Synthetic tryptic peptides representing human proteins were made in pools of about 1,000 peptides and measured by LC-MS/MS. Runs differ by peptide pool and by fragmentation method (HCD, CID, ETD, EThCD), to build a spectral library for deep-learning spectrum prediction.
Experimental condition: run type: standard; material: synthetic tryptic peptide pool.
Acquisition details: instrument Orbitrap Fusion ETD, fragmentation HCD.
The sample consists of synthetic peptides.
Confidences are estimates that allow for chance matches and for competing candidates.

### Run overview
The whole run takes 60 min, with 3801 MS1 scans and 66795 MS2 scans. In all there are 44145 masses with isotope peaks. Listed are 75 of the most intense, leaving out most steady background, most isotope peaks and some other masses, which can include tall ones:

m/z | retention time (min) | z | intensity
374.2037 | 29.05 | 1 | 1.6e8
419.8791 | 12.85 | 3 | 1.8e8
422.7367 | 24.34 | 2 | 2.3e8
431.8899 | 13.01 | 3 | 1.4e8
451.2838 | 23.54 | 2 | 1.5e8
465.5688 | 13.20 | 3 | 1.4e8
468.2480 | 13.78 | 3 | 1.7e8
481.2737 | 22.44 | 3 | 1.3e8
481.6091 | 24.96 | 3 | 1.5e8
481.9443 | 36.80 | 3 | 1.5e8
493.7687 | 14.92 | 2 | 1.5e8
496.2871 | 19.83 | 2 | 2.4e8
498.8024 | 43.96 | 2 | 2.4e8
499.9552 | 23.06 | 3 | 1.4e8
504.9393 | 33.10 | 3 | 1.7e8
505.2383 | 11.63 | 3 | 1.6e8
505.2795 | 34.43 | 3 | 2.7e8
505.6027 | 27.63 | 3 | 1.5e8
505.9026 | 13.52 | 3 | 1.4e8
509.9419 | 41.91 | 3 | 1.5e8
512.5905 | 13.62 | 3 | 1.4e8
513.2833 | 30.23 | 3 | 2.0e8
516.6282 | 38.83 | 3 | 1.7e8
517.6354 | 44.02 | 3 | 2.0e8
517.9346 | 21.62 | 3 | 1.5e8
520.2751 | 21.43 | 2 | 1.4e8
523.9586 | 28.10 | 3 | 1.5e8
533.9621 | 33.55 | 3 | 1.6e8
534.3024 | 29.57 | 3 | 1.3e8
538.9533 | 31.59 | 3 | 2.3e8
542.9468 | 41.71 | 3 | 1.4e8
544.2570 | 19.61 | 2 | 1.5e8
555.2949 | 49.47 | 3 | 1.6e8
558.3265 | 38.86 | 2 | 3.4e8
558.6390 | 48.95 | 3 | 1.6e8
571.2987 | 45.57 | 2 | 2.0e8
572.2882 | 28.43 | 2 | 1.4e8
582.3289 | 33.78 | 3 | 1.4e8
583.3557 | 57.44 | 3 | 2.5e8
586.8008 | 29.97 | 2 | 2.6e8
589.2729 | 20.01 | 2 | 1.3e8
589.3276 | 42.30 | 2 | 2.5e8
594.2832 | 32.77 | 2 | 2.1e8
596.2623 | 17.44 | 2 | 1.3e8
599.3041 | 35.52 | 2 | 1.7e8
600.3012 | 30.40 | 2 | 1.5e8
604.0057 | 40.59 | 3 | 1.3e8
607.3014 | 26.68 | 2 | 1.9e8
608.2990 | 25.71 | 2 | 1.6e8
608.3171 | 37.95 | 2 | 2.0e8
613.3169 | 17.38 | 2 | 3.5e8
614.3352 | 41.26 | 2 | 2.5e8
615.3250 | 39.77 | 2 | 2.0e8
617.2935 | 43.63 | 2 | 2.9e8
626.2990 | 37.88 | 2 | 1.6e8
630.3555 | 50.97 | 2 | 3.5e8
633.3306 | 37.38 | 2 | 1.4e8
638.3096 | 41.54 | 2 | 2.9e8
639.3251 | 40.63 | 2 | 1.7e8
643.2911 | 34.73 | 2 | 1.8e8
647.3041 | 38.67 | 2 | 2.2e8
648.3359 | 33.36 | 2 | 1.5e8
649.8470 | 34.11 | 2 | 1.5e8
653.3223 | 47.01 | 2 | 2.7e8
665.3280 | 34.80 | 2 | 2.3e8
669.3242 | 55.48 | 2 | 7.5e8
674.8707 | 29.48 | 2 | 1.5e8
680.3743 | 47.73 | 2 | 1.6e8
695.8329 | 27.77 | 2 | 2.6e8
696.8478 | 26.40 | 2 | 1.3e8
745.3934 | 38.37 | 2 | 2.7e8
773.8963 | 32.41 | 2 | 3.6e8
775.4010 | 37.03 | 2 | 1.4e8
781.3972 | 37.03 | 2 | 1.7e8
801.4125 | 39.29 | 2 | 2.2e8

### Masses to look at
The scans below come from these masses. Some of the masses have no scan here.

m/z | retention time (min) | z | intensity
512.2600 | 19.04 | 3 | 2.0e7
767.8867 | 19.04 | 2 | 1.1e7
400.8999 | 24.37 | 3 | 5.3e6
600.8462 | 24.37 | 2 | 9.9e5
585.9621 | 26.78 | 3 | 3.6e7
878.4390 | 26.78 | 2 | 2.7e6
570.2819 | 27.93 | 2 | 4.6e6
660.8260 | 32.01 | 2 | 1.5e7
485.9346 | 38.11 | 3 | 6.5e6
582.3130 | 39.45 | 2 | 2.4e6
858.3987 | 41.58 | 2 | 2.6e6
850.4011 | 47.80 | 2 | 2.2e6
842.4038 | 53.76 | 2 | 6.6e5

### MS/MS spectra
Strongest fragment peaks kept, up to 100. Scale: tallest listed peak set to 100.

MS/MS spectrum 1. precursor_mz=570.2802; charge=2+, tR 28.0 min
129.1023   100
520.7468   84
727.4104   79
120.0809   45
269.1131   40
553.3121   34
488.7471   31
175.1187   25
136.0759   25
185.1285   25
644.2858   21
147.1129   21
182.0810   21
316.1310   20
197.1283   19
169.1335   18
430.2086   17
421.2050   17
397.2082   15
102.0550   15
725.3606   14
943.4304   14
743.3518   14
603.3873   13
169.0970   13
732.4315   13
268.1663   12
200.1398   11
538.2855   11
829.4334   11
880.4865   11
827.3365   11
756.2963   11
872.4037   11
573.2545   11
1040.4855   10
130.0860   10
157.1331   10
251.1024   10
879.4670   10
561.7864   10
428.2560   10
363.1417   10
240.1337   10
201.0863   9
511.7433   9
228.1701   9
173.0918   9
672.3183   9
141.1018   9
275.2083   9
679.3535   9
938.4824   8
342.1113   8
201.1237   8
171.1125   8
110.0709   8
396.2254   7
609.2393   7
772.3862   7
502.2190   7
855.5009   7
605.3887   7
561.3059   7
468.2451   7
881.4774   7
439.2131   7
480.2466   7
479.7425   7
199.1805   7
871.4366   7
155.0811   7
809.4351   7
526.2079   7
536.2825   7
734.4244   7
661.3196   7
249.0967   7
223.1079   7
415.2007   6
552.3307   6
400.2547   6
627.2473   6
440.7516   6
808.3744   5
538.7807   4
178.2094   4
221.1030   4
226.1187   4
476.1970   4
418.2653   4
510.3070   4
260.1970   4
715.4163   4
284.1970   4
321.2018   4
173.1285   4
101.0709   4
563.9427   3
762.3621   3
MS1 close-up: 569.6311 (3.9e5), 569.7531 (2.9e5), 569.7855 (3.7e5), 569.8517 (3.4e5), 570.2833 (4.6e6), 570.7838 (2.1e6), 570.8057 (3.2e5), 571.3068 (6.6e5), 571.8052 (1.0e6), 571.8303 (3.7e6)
Rank 1: VPAM[Oxidation]WAAKSY (0.99)
Identified fragments: {"182.0810": "y(1)", "269.1131": "y(2)", "397.2082": "y(3)", "468.2451": "y(4)", "725.3606": "y(6)", "872.4037": "y(7)", "943.4304": "y(8)", "1040.4855": "y(9)", "520.7468": "y(9)++", "197.1283": "b(2)", "268.1663": "b(3)", "415.2007": "b(4)", "672.3183": "b(6)", "743.3518": "b(7)", "479.7425": "b(9)++", "251.1024": "y(2)-H2O", "488.7471": "y(9)-CH4SO++", "511.7433": "y(9)-H2O++", "679.3535": "b(7)-CH4SO", "169.1335": "a(2)", "538.2855": "precursor-CH4SO++", "316.1310": "int. PAM[Oxidation]", "476.1970": "int. AM[Oxidation]WA", "502.2190": "int. PAM[Oxidation]W", "573.2545": "int. PAM[Oxidation]WA", "644.2858": "int. PAM[Oxidation]WAA", "136.0759": "imm. Y", "480.2466": "b(9)++ isotope", "538.7807": "precursor-CH4SO++ isotope"}

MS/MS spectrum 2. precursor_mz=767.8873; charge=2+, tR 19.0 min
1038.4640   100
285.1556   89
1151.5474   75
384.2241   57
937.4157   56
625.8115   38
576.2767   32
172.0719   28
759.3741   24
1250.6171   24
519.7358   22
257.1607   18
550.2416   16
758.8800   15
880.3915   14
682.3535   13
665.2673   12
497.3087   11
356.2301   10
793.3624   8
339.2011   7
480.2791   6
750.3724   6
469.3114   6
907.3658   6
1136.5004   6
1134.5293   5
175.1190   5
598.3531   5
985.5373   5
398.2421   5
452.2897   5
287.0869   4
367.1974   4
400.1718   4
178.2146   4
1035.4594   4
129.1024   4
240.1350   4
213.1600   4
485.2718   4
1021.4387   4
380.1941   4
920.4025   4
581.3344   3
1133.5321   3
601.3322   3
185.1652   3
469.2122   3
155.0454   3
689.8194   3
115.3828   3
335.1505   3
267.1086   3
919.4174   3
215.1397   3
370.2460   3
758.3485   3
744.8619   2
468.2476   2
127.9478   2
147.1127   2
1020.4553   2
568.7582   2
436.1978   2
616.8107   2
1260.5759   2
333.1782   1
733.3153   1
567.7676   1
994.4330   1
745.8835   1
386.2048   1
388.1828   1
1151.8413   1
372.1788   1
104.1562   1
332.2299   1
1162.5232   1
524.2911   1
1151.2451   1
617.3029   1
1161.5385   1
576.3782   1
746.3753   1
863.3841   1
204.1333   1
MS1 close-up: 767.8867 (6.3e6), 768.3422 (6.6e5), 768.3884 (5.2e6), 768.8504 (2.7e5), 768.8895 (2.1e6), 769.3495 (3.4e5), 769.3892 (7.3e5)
Rank 1: GNIVITGSKDNTC[Carbamidomethyl]R (0.99)
Identified fragments: {"175.1190": "y(1)", "335.1505": "y(2)", "436.1978": "y(3)", "550.2416": "y(4)", "665.2673": "y(5)", "793.3624": "y(6)", "880.3915": "y(7)", "937.4157": "y(8)", "469.2122": "y(8)++", "1038.4640": "y(9)", "519.7358": "y(9)++", "1151.5474": "y(10)", "576.2767": "y(10)++", "1250.6171": "y(11)", "625.8115": "y(11)++", "682.3535": "y(12)++", "172.0719": "b(2)", "285.1556": "b(3)", "384.2241": "b(4)", "497.3087": "b(5)", "598.3531": "b(6)", "985.5373": "b(10)", "1020.4553": "y(9)-H2O", "1021.4387": "y(9)-NH3", "1133.5321": "y(10)-H2O", "1134.5293": "y(10)-NH3", "567.7676": "y(10)-NH3++", "616.8107": "y(11)-H2O++", "617.3029": "y(11)-NH3++", "155.0454": "b(2)-NH3", "367.1974": "b(4)-NH3", "480.2791": "b(5)-NH3", "581.3344": "b(6)-NH3", "257.1607": "a(3)", "356.2301": "a(4)", "469.3114": "a(5)", "758.8800": "precursor-H2O++", "759.3741": "precursor-NH3++", "185.1652": "int. IV-CO", "213.1600": "int. IV", "215.1397": "int. IT", "388.1828": "int. GSKD"}

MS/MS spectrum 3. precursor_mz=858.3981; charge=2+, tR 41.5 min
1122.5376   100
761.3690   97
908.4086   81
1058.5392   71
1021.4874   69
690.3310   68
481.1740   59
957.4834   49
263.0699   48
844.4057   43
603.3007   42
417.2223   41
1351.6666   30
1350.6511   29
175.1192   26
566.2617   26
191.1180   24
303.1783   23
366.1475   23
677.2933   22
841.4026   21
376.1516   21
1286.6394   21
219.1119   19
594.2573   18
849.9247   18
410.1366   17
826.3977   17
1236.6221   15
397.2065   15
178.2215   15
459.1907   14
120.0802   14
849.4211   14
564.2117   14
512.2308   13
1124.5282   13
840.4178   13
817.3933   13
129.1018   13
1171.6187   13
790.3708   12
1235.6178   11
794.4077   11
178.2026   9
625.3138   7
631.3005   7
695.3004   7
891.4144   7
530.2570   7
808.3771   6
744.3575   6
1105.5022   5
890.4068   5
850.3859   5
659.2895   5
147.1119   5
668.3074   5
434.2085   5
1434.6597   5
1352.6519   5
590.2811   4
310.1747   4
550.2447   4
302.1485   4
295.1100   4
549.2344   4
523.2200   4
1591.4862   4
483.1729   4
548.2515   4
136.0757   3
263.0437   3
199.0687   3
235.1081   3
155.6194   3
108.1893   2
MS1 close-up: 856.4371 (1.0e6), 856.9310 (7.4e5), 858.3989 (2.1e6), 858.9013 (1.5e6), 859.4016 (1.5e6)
Rank 1: AFM[Oxidation]DLTLM[Oxidation]ASWNQR (0.99)
Identified fragments: {"175.1192": "y(1)", "303.1783": "y(2)", "417.2223": "y(3)", "603.3007": "y(4)", "690.3310": "y(5)", "761.3690": "y(6)", "908.4086": "y(7)", "1021.4874": "y(8)", "1122.5376": "y(9)", "1235.6178": "y(10)", "1350.6511": "y(11)", "219.1119": "b(2)", "366.1475": "b(3)", "481.1740": "b(4)", "594.2573": "b(5)", "695.3004": "b(6)", "808.3771": "b(7)", "844.4057": "y(7)-CH4SO", "890.4068": "y(7)-H2O", "957.4834": "y(8)-CH4SO", "1058.5392": "y(9)-CH4SO", "1105.5022": "y(9)-NH3", "1171.6187": "y(10)-CH4SO", "1286.6394": "y(11)-CH4SO", "302.1485": "b(3)-CH4SO", "530.2570": "b(5)-CH4SO", "631.3005": "b(6)-CH4SO", "677.2933": "b(6)-H2O", "790.3708": "b(7)-H2O", "191.1180": "a(2)", "566.2617": "a(5)", "826.3977": "precursor-CH4SO++", "263.0699": "int. M[Oxidation]D", "295.1100": "int. FM[Oxidation]", "376.1516": "int. M[Oxidation]DL", "410.1366": "int. FM[Oxidation]D", "523.2200": "int. FM[Oxidation]DL", "120.0802": "imm. F", "1236.6221": "y(10) isotope", "1351.6666": "y(11) isotope", "1352.6519": "y(11) 2nd isotope"}

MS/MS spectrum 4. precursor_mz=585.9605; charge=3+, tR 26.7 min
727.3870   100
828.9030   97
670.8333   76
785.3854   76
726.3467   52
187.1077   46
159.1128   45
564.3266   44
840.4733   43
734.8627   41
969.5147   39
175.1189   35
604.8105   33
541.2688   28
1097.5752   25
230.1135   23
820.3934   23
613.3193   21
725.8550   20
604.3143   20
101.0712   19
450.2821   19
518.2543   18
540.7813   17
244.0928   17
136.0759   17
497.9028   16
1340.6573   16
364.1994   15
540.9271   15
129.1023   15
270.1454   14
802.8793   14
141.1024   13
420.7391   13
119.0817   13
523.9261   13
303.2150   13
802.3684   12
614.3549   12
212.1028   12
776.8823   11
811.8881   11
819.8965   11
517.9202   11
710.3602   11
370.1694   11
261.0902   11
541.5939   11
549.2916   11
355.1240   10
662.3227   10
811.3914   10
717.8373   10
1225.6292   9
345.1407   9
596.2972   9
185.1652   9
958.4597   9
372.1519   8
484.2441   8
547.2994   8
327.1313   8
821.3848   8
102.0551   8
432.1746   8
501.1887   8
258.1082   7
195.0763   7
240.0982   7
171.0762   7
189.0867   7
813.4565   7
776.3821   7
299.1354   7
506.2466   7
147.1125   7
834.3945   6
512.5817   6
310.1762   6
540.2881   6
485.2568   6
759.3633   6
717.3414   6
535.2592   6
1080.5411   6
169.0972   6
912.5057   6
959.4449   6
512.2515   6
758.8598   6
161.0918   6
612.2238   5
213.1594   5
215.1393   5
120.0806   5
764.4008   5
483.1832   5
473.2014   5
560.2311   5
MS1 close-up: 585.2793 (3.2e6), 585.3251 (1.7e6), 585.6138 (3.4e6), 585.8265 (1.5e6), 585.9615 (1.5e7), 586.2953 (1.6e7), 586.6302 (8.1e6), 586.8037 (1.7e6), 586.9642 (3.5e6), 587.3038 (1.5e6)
Rank 1: VSTQDQQEIYNFKR (0.99)
Identified fragments: {"175.1189": "y(1)", "303.2150": "y(2)", "450.2821": "y(3)", "564.3266": "y(4)", "727.3870": "y(5)", "364.1994": "y(5)++", "840.4733": "y(6)", "420.7391": "y(6)++", "969.5147": "y(7)", "485.2568": "y(7)++", "1097.5752": "y(8)", "549.2916": "y(8)++", "1225.6292": "y(9)", "613.3193": "y(9)++", "1340.6573": "y(10)", "670.8333": "y(10)++", "734.8627": "y(11)++", "785.3854": "y(12)++", "523.9261": "y(12)+++", "828.9030": "y(13)++", "187.1077": "b(2)", "547.2994": "y(4)-NH3", "710.3602": "y(5)-NH3", "1080.5411": "y(8)-NH3", "540.2881": "y(8)-H2O++", "540.7813": "y(8)-NH3++", "604.3143": "y(9)-H2O++", "604.8105": "y(9)-NH3++", "662.3227": "y(10)-NH3++", "725.8550": "y(11)-H2O++", "726.3467": "y(11)-NH3++", "776.3821": "y(12)-H2O++", "819.8965": "y(13)-H2O++", "820.3934": "y(13)-NH3++", "169.0972": "b(2)-H2O", "270.1454": "b(3)-H2O", "159.1128": "a(2)", "161.0918": "int. ST-CO", "171.0762": "int. ST-H2O", "189.0867": "int. ST", "212.1028": "int. TQ-H2O", "230.1135": "int. TQ", "240.0982": "int. QE-H2O", "244.0928": "int. QD", "258.1082": "int. QE", "327.1313": "int. TQD-H2O", "345.1407": "int. TQD", "372.1519": "int. QDQ", "432.1746": "int. STQD", "473.2014": "int. TQDQ", "501.1887": "int. DQQE", "101.0712": "imm. Q", "102.0551": "imm. E", "120.0806": "imm. F", "136.0759": "imm. Y", "776.8823": "y(12)-H2O++ isotope"}

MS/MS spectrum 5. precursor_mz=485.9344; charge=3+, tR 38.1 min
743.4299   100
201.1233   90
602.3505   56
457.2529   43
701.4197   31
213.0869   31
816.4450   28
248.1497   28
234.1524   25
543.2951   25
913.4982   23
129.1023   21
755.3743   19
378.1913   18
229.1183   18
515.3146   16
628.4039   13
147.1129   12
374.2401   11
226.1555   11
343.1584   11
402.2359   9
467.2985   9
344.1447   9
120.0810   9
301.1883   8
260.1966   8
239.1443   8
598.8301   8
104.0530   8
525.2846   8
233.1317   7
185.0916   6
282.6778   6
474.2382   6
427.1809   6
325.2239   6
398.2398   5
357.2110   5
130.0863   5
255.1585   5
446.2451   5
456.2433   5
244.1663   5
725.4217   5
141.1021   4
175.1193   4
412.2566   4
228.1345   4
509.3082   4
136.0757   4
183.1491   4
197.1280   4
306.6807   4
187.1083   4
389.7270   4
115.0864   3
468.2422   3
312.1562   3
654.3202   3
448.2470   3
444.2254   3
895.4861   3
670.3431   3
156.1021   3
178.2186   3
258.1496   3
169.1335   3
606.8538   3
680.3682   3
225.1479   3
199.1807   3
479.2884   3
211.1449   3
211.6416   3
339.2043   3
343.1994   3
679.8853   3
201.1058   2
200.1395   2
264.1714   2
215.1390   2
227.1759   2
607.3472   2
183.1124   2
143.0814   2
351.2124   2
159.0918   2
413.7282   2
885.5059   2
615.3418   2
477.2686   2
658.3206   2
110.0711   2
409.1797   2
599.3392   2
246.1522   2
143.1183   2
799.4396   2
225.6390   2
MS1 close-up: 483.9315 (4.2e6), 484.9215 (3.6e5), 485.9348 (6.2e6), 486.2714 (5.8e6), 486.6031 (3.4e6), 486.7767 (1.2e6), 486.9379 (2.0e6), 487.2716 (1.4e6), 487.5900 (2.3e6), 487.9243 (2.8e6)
Rank 1: PKVSMPDVDLNLK (0.99)
Identified fragments: {"147.1129": "y(1)", "260.1966": "y(2)", "374.2401": "y(3)", "244.1663": "y(4)++", "602.3505": "y(5)", "701.4197": "y(6)", "351.2124": "y(6)++", "816.4450": "y(7)", "913.4982": "y(8)", "457.2529": "y(8)++", "226.1555": "b(2)", "325.2239": "b(3)", "412.2566": "b(4)", "543.2951": "b(5)", "755.3743": "b(7)", "378.1913": "b(7)++", "129.1023": "y(1)-H2O", "130.0863": "y(1)-NH3", "357.2110": "y(3)-NH3", "895.4861": "y(8)-H2O", "448.2470": "y(8)-H2O++", "525.2846": "b(5)-H2O", "312.1562": "int. PDV", "343.1584": "int. DLN", "427.1809": "int. PDVD", "446.2451": "int. KVSM", "456.2433": "int. DLNL", "104.0530": "imm. M"}

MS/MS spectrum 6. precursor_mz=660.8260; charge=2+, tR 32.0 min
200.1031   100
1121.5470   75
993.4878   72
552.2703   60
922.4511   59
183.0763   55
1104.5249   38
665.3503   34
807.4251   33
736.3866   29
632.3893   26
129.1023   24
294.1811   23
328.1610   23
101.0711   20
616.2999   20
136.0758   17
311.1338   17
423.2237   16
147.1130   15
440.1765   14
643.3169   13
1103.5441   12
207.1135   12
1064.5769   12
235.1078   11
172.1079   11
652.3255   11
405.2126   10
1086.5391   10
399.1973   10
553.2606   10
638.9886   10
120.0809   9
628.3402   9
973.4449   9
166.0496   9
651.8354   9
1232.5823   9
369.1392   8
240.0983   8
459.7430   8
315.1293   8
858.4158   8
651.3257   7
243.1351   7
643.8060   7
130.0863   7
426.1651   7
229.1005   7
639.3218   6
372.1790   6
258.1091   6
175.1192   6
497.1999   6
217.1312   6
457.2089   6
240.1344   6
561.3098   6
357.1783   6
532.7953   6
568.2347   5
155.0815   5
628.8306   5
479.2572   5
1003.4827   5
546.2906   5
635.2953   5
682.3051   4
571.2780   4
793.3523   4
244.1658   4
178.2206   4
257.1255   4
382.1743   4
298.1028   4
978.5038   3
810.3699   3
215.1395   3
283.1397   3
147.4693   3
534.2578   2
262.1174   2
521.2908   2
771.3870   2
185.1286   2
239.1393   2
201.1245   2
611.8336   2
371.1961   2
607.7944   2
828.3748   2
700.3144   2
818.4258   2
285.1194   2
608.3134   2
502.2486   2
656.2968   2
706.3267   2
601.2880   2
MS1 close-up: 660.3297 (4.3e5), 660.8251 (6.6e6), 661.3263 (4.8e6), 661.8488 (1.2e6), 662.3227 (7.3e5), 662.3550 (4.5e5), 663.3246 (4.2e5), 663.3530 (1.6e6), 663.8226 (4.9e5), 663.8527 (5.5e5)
Rank 1: AQQADAALEEFK (0.99)
Identified fragments: {"147.1130": "y(1)", "294.1811": "y(2)", "423.2237": "y(3)", "552.2703": "y(4)", "665.3503": "y(5)", "736.3866": "y(6)", "807.4251": "y(7)", "922.4511": "y(8)", "993.4878": "y(9)", "1121.5470": "y(10)", "200.1031": "b(2)", "328.1610": "b(3)", "399.1973": "b(4)", "656.2968": "b(7)", "129.1023": "y(1)-H2O", "130.0863": "y(1)-NH3", "405.2126": "y(3)-H2O", "534.2578": "y(4)-H2O", "1103.5441": "y(10)-H2O", "1104.5249": "y(10)-NH3", "1232.5823": "y(11)-NH3", "616.2999": "y(11)-H2O++", "183.0763": "b(2)-NH3", "311.1338": "b(3)-NH3", "382.1743": "b(4)-NH3", "497.1999": "b(5)-NH3", "568.2347": "b(6)-NH3", "172.1079": "a(2)", "185.1286": "int. AL", "215.1395": "int. LE-CO", "243.1351": "int. LE", "257.1255": "int. QQ", "258.1091": "int. ADA", "315.1293": "int. QAD", "371.1961": "int. DAAL", "372.1790": "int. LEE", "101.0711": "imm. Q", "120.0809": "imm. F"}

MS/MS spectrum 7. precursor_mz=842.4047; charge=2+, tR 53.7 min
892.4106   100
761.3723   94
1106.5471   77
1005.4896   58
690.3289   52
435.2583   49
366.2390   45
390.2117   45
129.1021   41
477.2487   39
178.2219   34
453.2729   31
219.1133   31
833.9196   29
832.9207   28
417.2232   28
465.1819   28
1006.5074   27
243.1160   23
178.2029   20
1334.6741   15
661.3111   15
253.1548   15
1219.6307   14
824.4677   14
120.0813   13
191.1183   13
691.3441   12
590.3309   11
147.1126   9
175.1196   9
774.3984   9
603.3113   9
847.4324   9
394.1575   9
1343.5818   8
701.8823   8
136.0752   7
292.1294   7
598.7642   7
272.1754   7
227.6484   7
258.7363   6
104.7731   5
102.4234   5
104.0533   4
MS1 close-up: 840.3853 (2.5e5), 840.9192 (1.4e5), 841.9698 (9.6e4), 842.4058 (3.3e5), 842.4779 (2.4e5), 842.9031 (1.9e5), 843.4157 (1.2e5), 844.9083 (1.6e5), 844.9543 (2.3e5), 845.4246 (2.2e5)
Against scan 3, the neutral mass is about 31.99 Da lighter. Shared peaks include that scan's b(2), y(1), y(3), y(4), y(5) and y(6).
Rank 1: AFMDLTLMASWNQR (0.99)
Identified fragments: {"175.1196": "y(1)", "417.2232": "y(3)", "603.3113": "y(4)", "690.3289": "y(5)", "761.3723": "y(6)", "892.4106": "y(7)", "1005.4896": "y(8)", "1106.5471": "y(9)", "1219.6307": "y(10)", "1334.6741": "y(11)", "219.1133": "b(2)", "465.1819": "b(4)", "661.3111": "b(6)-H2O", "774.3984": "b(7)-H2O", "191.1183": "a(2)", "104.0533": "imm. M", "120.0813": "imm. F", "691.3441": "y(5) isotope", "1006.5074": "y(8) isotope"}

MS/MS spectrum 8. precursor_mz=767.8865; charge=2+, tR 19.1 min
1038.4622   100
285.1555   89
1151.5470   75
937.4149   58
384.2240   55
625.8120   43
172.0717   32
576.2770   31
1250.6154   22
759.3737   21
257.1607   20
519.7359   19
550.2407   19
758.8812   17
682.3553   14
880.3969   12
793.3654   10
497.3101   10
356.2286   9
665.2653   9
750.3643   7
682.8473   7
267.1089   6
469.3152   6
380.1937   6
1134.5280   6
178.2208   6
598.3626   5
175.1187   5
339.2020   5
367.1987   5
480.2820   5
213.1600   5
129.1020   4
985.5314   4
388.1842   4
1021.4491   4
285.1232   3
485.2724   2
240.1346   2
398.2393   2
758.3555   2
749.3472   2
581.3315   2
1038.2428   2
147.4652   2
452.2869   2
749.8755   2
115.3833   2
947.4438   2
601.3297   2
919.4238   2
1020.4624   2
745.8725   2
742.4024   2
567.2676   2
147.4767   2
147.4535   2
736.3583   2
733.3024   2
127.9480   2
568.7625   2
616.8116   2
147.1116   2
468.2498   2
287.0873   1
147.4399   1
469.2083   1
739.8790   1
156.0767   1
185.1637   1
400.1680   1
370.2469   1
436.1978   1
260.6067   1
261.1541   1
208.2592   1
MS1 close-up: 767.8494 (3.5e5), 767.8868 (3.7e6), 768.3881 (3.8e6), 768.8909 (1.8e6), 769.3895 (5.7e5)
Same precursor as scan 2 and at about the same time. Recurring here: that scan's y(8)++, y(9), y(9)++, y(10), y(10)++, y(11), y(11)++ and y(12)++.
Rank 1: GNIVITGSKDNTC[Carbamidomethyl]R (0.99)
Identified fragments: {"175.1187": "y(1)", "436.1978": "y(3)", "550.2407": "y(4)", "665.2653": "y(5)", "793.3654": "y(6)", "880.3969": "y(7)", "937.4149": "y(8)", "469.2083": "y(8)++", "1038.4622": "y(9)", "519.7359": "y(9)++", "1151.5470": "y(10)", "576.2770": "y(10)++", "1250.6154": "y(11)", "625.8120": "y(11)++", "682.3553": "y(12)++", "172.0717": "b(2)", "285.1555": "b(3)", "384.2240": "b(4)", "497.3101": "b(5)", "742.4024": "b(8)", "985.5314": "b(10)", "1134.5280": "y(10)-NH3", "567.2676": "y(10)-H2O++", "616.8116": "y(11)-H2O++", "367.1987": "b(4)-NH3", "480.2820": "b(5)-NH3", "581.3315": "b(6)-NH3", "257.1607": "a(3)", "356.2286": "a(4)", "469.3152": "a(5)", "758.8812": "precursor-H2O++", "759.3737": "precursor-NH3++", "185.1637": "int. IV-CO", "213.1600": "int. IV", "388.1842": "int. GSKD", "682.8473": "y(12)++ isotope"}

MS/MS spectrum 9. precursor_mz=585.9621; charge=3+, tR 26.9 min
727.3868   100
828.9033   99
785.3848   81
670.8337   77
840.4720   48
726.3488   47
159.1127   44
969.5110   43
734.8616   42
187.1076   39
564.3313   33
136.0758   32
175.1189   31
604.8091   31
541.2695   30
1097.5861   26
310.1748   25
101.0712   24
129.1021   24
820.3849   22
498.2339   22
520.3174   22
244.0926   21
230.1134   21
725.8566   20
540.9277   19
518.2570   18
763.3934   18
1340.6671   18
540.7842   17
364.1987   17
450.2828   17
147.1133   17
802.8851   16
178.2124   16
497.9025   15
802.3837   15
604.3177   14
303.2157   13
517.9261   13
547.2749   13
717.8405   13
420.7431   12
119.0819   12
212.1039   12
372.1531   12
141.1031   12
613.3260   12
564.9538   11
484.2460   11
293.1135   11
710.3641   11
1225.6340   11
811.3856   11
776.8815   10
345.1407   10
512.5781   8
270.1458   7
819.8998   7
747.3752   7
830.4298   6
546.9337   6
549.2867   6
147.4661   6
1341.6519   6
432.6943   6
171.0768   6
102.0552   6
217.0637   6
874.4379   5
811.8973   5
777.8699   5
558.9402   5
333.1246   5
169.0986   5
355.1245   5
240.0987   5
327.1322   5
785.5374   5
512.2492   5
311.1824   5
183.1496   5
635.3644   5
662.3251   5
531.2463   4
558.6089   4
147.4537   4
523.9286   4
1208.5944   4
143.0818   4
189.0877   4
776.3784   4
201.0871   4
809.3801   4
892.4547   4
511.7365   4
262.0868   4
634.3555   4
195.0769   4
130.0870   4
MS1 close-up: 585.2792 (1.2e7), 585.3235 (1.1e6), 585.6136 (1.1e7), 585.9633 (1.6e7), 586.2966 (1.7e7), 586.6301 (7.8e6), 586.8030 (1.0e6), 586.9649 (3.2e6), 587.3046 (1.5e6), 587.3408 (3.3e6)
The same precursor as scan 4 and at about the same time. Recurring here: that scan's y(9), y(9)++, y(10), y(10)++, y(11)++, y(12)++, y(12)+++ and y(13)++.
Rank 1: VSTQDQQEIYNFKR (0.99)
Identified fragments: {"175.1189": "y(1)", "303.2157": "y(2)", "450.2828": "y(3)", "564.3313": "y(4)", "727.3868": "y(5)", "364.1987": "y(5)++", "840.4720": "y(6)", "420.7431": "y(6)++", "969.5110": "y(7)", "1097.5861": "y(8)", "549.2867": "y(8)++", "1225.6340": "y(9)", "613.3260": "y(9)++", "1340.6671": "y(10)", "670.8337": "y(10)++", "734.8616": "y(11)++", "785.3848": "y(12)++", "523.9286": "y(12)+++", "828.9033": "y(13)++", "187.1076": "b(2)", "531.2463": "b(5)", "710.3641": "y(5)-NH3", "540.7842": "y(8)-NH3++", "1208.5944": "y(9)-NH3", "604.3177": "y(9)-H2O++", "604.8091": "y(9)-NH3++", "662.3251": "y(10)-NH3++", "725.8566": "y(11)-H2O++", "726.3488": "y(11)-NH3++", "776.3784": "y(12)-H2O++", "776.8815": "y(12)-NH3++", "819.8998": "y(13)-H2O++", "820.3849": "y(13)-NH3++", "169.0986": "b(2)-H2O", "270.1458": "b(3)-H2O", "159.1127": "a(2)", "171.0768": "int. ST-H2O", "189.0877": "int. ST", "212.1039": "int. TQ-H2O", "230.1134": "int. TQ", "244.0926": "int. QD", "327.1322": "int. TQD-H2O", "345.1407": "int. TQD", "372.1531": "int. QDQ", "101.0712": "imm. Q", "102.0552": "imm. E", "136.0758": "imm. Y", "1341.6519": "y(10) isotope"}
Probable co-eluting peptide: M[Oxidation]NAKWDTQENPIYK (3+), giving y(1) 147.1133, b(2) 262.0868, y(2) 310.1748, b(3) 333.1246, y(4) 520.3174, y(5) 634.3555, y(6) 763.3934

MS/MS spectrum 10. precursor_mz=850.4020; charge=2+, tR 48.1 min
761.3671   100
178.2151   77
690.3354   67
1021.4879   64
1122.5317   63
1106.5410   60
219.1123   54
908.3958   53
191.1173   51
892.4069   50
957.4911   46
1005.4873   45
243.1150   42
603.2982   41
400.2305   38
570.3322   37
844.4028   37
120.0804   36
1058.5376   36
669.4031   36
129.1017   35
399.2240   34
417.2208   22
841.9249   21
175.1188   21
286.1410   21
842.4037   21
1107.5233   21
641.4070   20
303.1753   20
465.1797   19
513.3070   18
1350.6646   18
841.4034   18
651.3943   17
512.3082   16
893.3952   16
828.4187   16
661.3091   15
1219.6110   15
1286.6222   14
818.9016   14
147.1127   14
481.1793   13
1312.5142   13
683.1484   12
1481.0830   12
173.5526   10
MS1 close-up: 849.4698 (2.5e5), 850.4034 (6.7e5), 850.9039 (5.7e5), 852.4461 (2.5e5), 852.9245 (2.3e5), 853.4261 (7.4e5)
Compared with scan 3, this peptide measures about 15.99 Da lighter. Shared peaks include scan 3's y(2), y(3), y(4), y(5), y(6), y(7), y(8) and y(9). Shifted by that mass: scan 3's b(4) to 465.1797.
Rank 1: AFMDLTLM[Oxidation]ASWNQR (0.80); else AFM[Oxidation]DLTLMASWNQR (0.20)
Identified fragments (top candidate): {"175.1188": "y(1)", "303.1753": "y(2)", "417.2208": "y(3)", "603.2982": "y(4)", "690.3354": "y(5)", "761.3671": "y(6)", "908.3958": "y(7)", "1021.4879": "y(8)", "1122.5317": "y(9)", "219.1123": "b(2)", "465.1797": "b(4)", "844.4028": "y(7)-CH4SO", "957.4911": "y(8)-CH4SO", "1058.5376": "y(9)-CH4SO", "191.1173": "a(2)", "841.4034": "precursor-H2O++", "120.0804": "imm. F"}

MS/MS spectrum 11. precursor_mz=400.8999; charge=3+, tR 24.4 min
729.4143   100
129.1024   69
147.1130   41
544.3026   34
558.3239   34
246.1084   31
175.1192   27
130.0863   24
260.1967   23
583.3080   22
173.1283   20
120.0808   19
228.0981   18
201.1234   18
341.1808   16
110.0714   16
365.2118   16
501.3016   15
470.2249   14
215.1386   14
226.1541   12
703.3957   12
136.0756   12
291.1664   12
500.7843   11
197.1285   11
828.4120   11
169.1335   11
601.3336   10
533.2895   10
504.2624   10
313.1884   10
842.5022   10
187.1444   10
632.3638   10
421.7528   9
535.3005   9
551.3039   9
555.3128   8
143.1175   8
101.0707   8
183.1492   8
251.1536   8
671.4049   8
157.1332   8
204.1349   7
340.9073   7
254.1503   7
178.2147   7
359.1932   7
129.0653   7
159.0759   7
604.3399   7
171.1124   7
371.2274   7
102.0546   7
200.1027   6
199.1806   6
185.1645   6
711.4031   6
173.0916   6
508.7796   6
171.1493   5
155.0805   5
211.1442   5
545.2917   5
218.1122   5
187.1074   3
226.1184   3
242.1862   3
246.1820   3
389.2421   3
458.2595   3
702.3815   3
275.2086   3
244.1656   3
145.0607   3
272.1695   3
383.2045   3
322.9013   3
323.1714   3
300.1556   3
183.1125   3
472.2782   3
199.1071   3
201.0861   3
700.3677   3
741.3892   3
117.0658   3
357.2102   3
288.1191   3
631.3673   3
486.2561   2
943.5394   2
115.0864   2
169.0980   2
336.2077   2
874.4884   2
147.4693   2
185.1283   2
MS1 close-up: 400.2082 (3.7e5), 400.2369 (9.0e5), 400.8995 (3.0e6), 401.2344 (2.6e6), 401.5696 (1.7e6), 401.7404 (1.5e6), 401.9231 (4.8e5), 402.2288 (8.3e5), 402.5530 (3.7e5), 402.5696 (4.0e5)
Rank 1: LSGTLPKDELK (0.99)
Identified fragments: {"147.1130": "y(1)", "260.1967": "y(2)", "389.2421": "y(3)", "504.2624": "y(4)", "632.3638": "y(5)", "729.4143": "y(6)", "365.2118": "y(6)++", "842.5022": "y(7)", "421.7528": "y(7)++", "943.5394": "y(8)", "500.7843": "y(9)++", "544.3026": "y(10)++", "201.1234": "b(2)", "359.1932": "b(4)", "472.2782": "b(5)", "129.1024": "y(1)-H2O", "130.0863": "y(1)-NH3", "242.1862": "y(2)-H2O", "371.2274": "y(3)-H2O", "486.2561": "y(4)-H2O", "711.4031": "y(6)-H2O", "535.3005": "y(10)-H2O++", "183.1125": "b(2)-H2O", "341.1808": "b(4)-H2O", "173.1283": "a(2)", "228.0981": "int. SGT-H2O", "246.1084": "int. SGT", "470.2249": "int. PKDE", "583.3080": "int. PKDEL", "102.0546": "imm. E"}

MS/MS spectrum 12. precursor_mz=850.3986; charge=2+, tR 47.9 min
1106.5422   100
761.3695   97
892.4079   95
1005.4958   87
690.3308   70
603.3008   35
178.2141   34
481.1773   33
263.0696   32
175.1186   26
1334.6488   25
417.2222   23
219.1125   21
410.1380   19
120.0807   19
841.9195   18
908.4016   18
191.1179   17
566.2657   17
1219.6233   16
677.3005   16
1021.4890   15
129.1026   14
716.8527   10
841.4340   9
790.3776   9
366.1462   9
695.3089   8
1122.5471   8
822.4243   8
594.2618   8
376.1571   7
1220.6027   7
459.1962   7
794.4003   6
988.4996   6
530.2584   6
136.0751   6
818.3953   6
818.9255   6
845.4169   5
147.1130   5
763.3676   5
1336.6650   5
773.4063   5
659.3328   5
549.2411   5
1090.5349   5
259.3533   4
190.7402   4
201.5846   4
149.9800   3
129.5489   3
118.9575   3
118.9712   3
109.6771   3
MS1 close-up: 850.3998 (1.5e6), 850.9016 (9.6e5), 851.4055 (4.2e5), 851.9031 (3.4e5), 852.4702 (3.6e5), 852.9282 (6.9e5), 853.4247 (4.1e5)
Against scan 3, the neutral mass is about 16.00 Da lighter. Recurring here: scan 3's b(4), b(5), b(6), y(1), y(3), y(4), y(5) and y(6). Moved by the same mass: scan 3's y(7) to 892.4079, y(8) to 1005.4958, y(9) to 1106.5422, y(10) to 1219.6233, y(11) to 1334.6488.
Rank 1: AFM[Oxidation]DLTLMASWNQR (0.99)
Identified fragments: {"175.1186": "y(1)", "417.2222": "y(3)", "603.3008": "y(4)", "690.3308": "y(5)", "761.3695": "y(6)", "892.4079": "y(7)", "1005.4958": "y(8)", "1106.5422": "y(9)", "1219.6233": "y(10)", "1334.6488": "y(11)", "219.1125": "b(2)", "366.1462": "b(3)", "481.1773": "b(4)", "594.2618": "b(5)", "695.3089": "b(6)", "530.2584": "b(5)-CH4SO", "677.3005": "b(6)-H2O", "790.3776": "b(7)-H2O", "191.1179": "a(2)", "566.2657": "a(5)", "818.3953": "precursor-CH4SO++", "263.0696": "int. M[Oxidation]D", "376.1571": "int. M[Oxidation]DL", "410.1380": "int. FM[Oxidation]D", "459.1962": "int. ASWN", "120.0807": "imm. F"}

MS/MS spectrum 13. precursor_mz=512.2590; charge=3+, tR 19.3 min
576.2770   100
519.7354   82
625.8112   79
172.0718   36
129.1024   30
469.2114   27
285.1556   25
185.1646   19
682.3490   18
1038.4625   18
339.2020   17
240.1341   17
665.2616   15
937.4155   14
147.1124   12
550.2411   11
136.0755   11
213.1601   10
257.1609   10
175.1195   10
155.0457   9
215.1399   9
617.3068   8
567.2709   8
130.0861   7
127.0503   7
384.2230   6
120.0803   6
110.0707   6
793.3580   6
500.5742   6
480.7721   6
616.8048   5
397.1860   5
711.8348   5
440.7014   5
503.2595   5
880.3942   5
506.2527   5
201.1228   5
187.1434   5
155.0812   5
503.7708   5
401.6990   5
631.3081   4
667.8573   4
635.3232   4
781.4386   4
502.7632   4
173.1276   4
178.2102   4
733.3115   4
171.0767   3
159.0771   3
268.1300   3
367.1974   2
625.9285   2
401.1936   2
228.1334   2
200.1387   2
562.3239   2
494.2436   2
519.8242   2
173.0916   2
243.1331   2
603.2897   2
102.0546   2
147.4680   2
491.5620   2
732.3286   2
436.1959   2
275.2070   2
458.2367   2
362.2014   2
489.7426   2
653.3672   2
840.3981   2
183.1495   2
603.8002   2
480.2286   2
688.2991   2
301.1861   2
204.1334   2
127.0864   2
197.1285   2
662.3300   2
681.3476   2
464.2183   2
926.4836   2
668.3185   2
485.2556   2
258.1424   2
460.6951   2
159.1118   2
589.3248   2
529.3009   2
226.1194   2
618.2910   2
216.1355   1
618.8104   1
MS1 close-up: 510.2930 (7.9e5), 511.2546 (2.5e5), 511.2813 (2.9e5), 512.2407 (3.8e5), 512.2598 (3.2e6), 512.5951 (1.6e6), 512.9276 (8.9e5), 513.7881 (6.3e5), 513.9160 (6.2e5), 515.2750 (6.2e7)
The same neutral mass as scan 8, at another charge and at about the same time. Shared peaks include scan 8's y(7), y(8), y(8)++, y(9), y(9)++, y(10)++, y(11)++ and y(12)++.
Rank 1: GNIVITGSKDNTC[Carbamidomethyl]R (0.99)
Identified fragments: {"175.1195": "y(1)", "436.1959": "y(3)", "550.2411": "y(4)", "665.2616": "y(5)", "793.3580": "y(6)", "397.1860": "y(6)++", "880.3942": "y(7)", "440.7014": "y(7)++", "937.4155": "y(8)", "469.2114": "y(8)++", "1038.4625": "y(9)", "519.7354": "y(9)++", "576.2770": "y(10)++", "625.8112": "y(11)++", "682.3490": "y(12)++", "172.0718": "b(2)", "285.1556": "b(3)", "384.2230": "b(4)", "460.6951": "y(8)-NH3++", "567.2709": "y(10)-H2O++", "616.8048": "y(11)-H2O++", "155.0457": "b(2)-NH3", "268.1300": "b(3)-NH3", "367.1974": "b(4)-NH3", "257.1609": "a(3)", "506.2527": "precursor-H2O+++", "159.0771": "int. TG", "185.1646": "int. IV-CO", "187.1434": "int. IT-CO", "197.1285": "int. IT-H2O", "200.1387": "int. NI-CO", "213.1601": "int. IV", "215.1399": "int. IT", "216.1355": "int. SK", "228.1334": "int. NI", "617.3068": "y(11)-H2O++ isotope"}

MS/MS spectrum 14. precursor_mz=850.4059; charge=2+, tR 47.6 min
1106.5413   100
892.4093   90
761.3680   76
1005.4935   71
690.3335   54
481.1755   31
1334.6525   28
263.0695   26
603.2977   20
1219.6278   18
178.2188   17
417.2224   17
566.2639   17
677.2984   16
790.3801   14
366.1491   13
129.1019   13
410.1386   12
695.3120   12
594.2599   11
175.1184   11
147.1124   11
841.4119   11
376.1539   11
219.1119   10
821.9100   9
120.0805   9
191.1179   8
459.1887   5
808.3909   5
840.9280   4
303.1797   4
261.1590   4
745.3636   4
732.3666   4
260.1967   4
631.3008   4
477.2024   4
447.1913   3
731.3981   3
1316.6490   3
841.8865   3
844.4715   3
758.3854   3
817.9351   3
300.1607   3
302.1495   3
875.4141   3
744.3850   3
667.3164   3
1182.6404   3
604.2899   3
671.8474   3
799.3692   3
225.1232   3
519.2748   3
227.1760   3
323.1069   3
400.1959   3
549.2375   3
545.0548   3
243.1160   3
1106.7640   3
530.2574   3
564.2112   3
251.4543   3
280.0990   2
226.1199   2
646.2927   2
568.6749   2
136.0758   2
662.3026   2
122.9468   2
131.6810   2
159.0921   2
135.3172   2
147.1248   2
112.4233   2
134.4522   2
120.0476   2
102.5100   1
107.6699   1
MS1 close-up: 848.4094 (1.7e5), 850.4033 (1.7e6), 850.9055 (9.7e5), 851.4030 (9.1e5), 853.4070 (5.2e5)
The same precursor as scan 12 and at about the same time. Recurring here: that scan's y(4), y(5), y(6), y(7), y(8), y(9), y(10) and y(11).
Rank 1: AFM[Oxidation]DLTLMASWNQR (0.90)
Identified fragments: {"175.1184": "y(1)", "303.1797": "y(2)", "417.2224": "y(3)", "603.2977": "y(4)", "690.3335": "y(5)", "761.3680": "y(6)", "892.4093": "y(7)", "1005.4935": "y(8)", "1106.5413": "y(9)", "1219.6278": "y(10)", "1334.6525": "y(11)", "219.1119": "b(2)", "366.1491": "b(3)", "481.1755": "b(4)", "594.2599": "b(5)", "695.3120": "b(6)", "808.3909": "b(7)", "400.1959": "y(3)-NH3", "1316.6490": "y(11)-H2O", "302.1495": "b(3)-CH4SO", "530.2574": "b(5)-CH4SO", "631.3008": "b(6)-CH4SO", "677.2984": "b(6)-H2O", "744.3850": "b(7)-CH4SO", "790.3801": "b(7)-H2O", "191.1179": "a(2)", "566.2639": "a(5)", "667.3164": "a(6)", "841.8865": "precursor-NH3++", "263.0695": "int. M[Oxidation]D", "376.1539": "int. M[Oxidation]DL", "410.1386": "int. FM[Oxidation]D", "477.2024": "int. M[Oxidation]DLT", "120.0805": "imm. F", "159.0921": "imm. W"}

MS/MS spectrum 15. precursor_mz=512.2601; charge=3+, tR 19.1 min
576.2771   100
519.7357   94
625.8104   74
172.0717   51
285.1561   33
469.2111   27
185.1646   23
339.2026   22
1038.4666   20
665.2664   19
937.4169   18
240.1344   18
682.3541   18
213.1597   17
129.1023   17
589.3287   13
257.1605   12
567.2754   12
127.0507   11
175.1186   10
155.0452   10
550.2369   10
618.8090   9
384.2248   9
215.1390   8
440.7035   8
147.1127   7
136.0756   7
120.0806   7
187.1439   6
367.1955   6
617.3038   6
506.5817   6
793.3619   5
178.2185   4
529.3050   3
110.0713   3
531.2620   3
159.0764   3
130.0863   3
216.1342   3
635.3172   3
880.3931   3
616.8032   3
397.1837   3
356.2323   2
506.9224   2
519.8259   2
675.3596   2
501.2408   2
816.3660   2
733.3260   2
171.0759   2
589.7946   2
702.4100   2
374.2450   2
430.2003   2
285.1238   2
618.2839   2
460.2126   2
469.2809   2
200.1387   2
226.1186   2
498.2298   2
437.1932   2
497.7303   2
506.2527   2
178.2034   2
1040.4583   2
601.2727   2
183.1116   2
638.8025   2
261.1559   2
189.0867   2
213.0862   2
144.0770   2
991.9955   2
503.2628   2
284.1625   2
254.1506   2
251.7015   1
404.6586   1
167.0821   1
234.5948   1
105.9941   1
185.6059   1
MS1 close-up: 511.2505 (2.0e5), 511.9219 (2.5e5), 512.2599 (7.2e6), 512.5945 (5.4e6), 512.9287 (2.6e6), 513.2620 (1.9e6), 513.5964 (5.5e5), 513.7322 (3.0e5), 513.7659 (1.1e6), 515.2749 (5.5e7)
The same neutral mass as scan 8, in a different charge state and at about the same time. The peaks in common include that scan's y(7), y(8), y(8)++, y(9), y(9)++, y(10)++, y(11)++ and y(12)++.
Rank 1: GNIVITGSKDNTC[Carbamidomethyl]R (0.99)
Identified fragments: {"175.1186": "y(1)", "550.2369": "y(4)", "665.2664": "y(5)", "793.3619": "y(6)", "397.1837": "y(6)++", "880.3931": "y(7)", "440.7035": "y(7)++", "937.4169": "y(8)", "469.2111": "y(8)++", "1038.4666": "y(9)", "519.7357": "y(9)++", "576.2771": "y(10)++", "625.8104": "y(11)++", "682.3541": "y(12)++", "172.0717": "b(2)", "285.1561": "b(3)", "384.2248": "b(4)", "567.2754": "y(10)-H2O++", "616.8032": "y(11)-H2O++", "617.3038": "y(11)-NH3++", "155.0452": "b(2)-NH3", "367.1955": "b(4)-NH3", "144.0770": "a(2)", "257.1605": "a(3)", "356.2323": "a(4)", "506.2527": "precursor-H2O+++", "506.5817": "precursor-NH3+++", "159.0764": "int. TG", "185.1646": "int. IV-CO", "187.1439": "int. IT-CO", "213.1597": "int. IV", "215.1390": "int. IT", "216.1342": "int. SK", "506.9224": "precursor-NH3+++ isotope"}

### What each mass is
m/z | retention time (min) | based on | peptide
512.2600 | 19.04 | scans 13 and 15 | GNIVITGSKDNTC[Carbamidomethyl]R
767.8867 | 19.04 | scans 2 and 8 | GNIVITGSKDNTC[Carbamidomethyl]R
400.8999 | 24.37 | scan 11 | LSGTLPKDELK
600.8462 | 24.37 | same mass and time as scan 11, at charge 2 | LSGTLPKDELK
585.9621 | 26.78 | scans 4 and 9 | VSTQDQQEIYNFKR
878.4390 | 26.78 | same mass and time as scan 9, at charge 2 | VSTQDQQEIYNFKR
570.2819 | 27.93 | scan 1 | VPAM[Oxidation]WAAKSY
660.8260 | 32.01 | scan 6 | AQQADAALEEFK
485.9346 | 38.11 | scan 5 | PKVSMPDVDLNLK
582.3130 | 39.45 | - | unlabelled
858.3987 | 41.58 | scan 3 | AFM[Oxidation]DLTLM[Oxidation]ASWNQR
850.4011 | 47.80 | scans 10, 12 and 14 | AFM[Oxidation]DLTLMASWNQR
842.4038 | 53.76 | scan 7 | AFMDLTLMASWNQR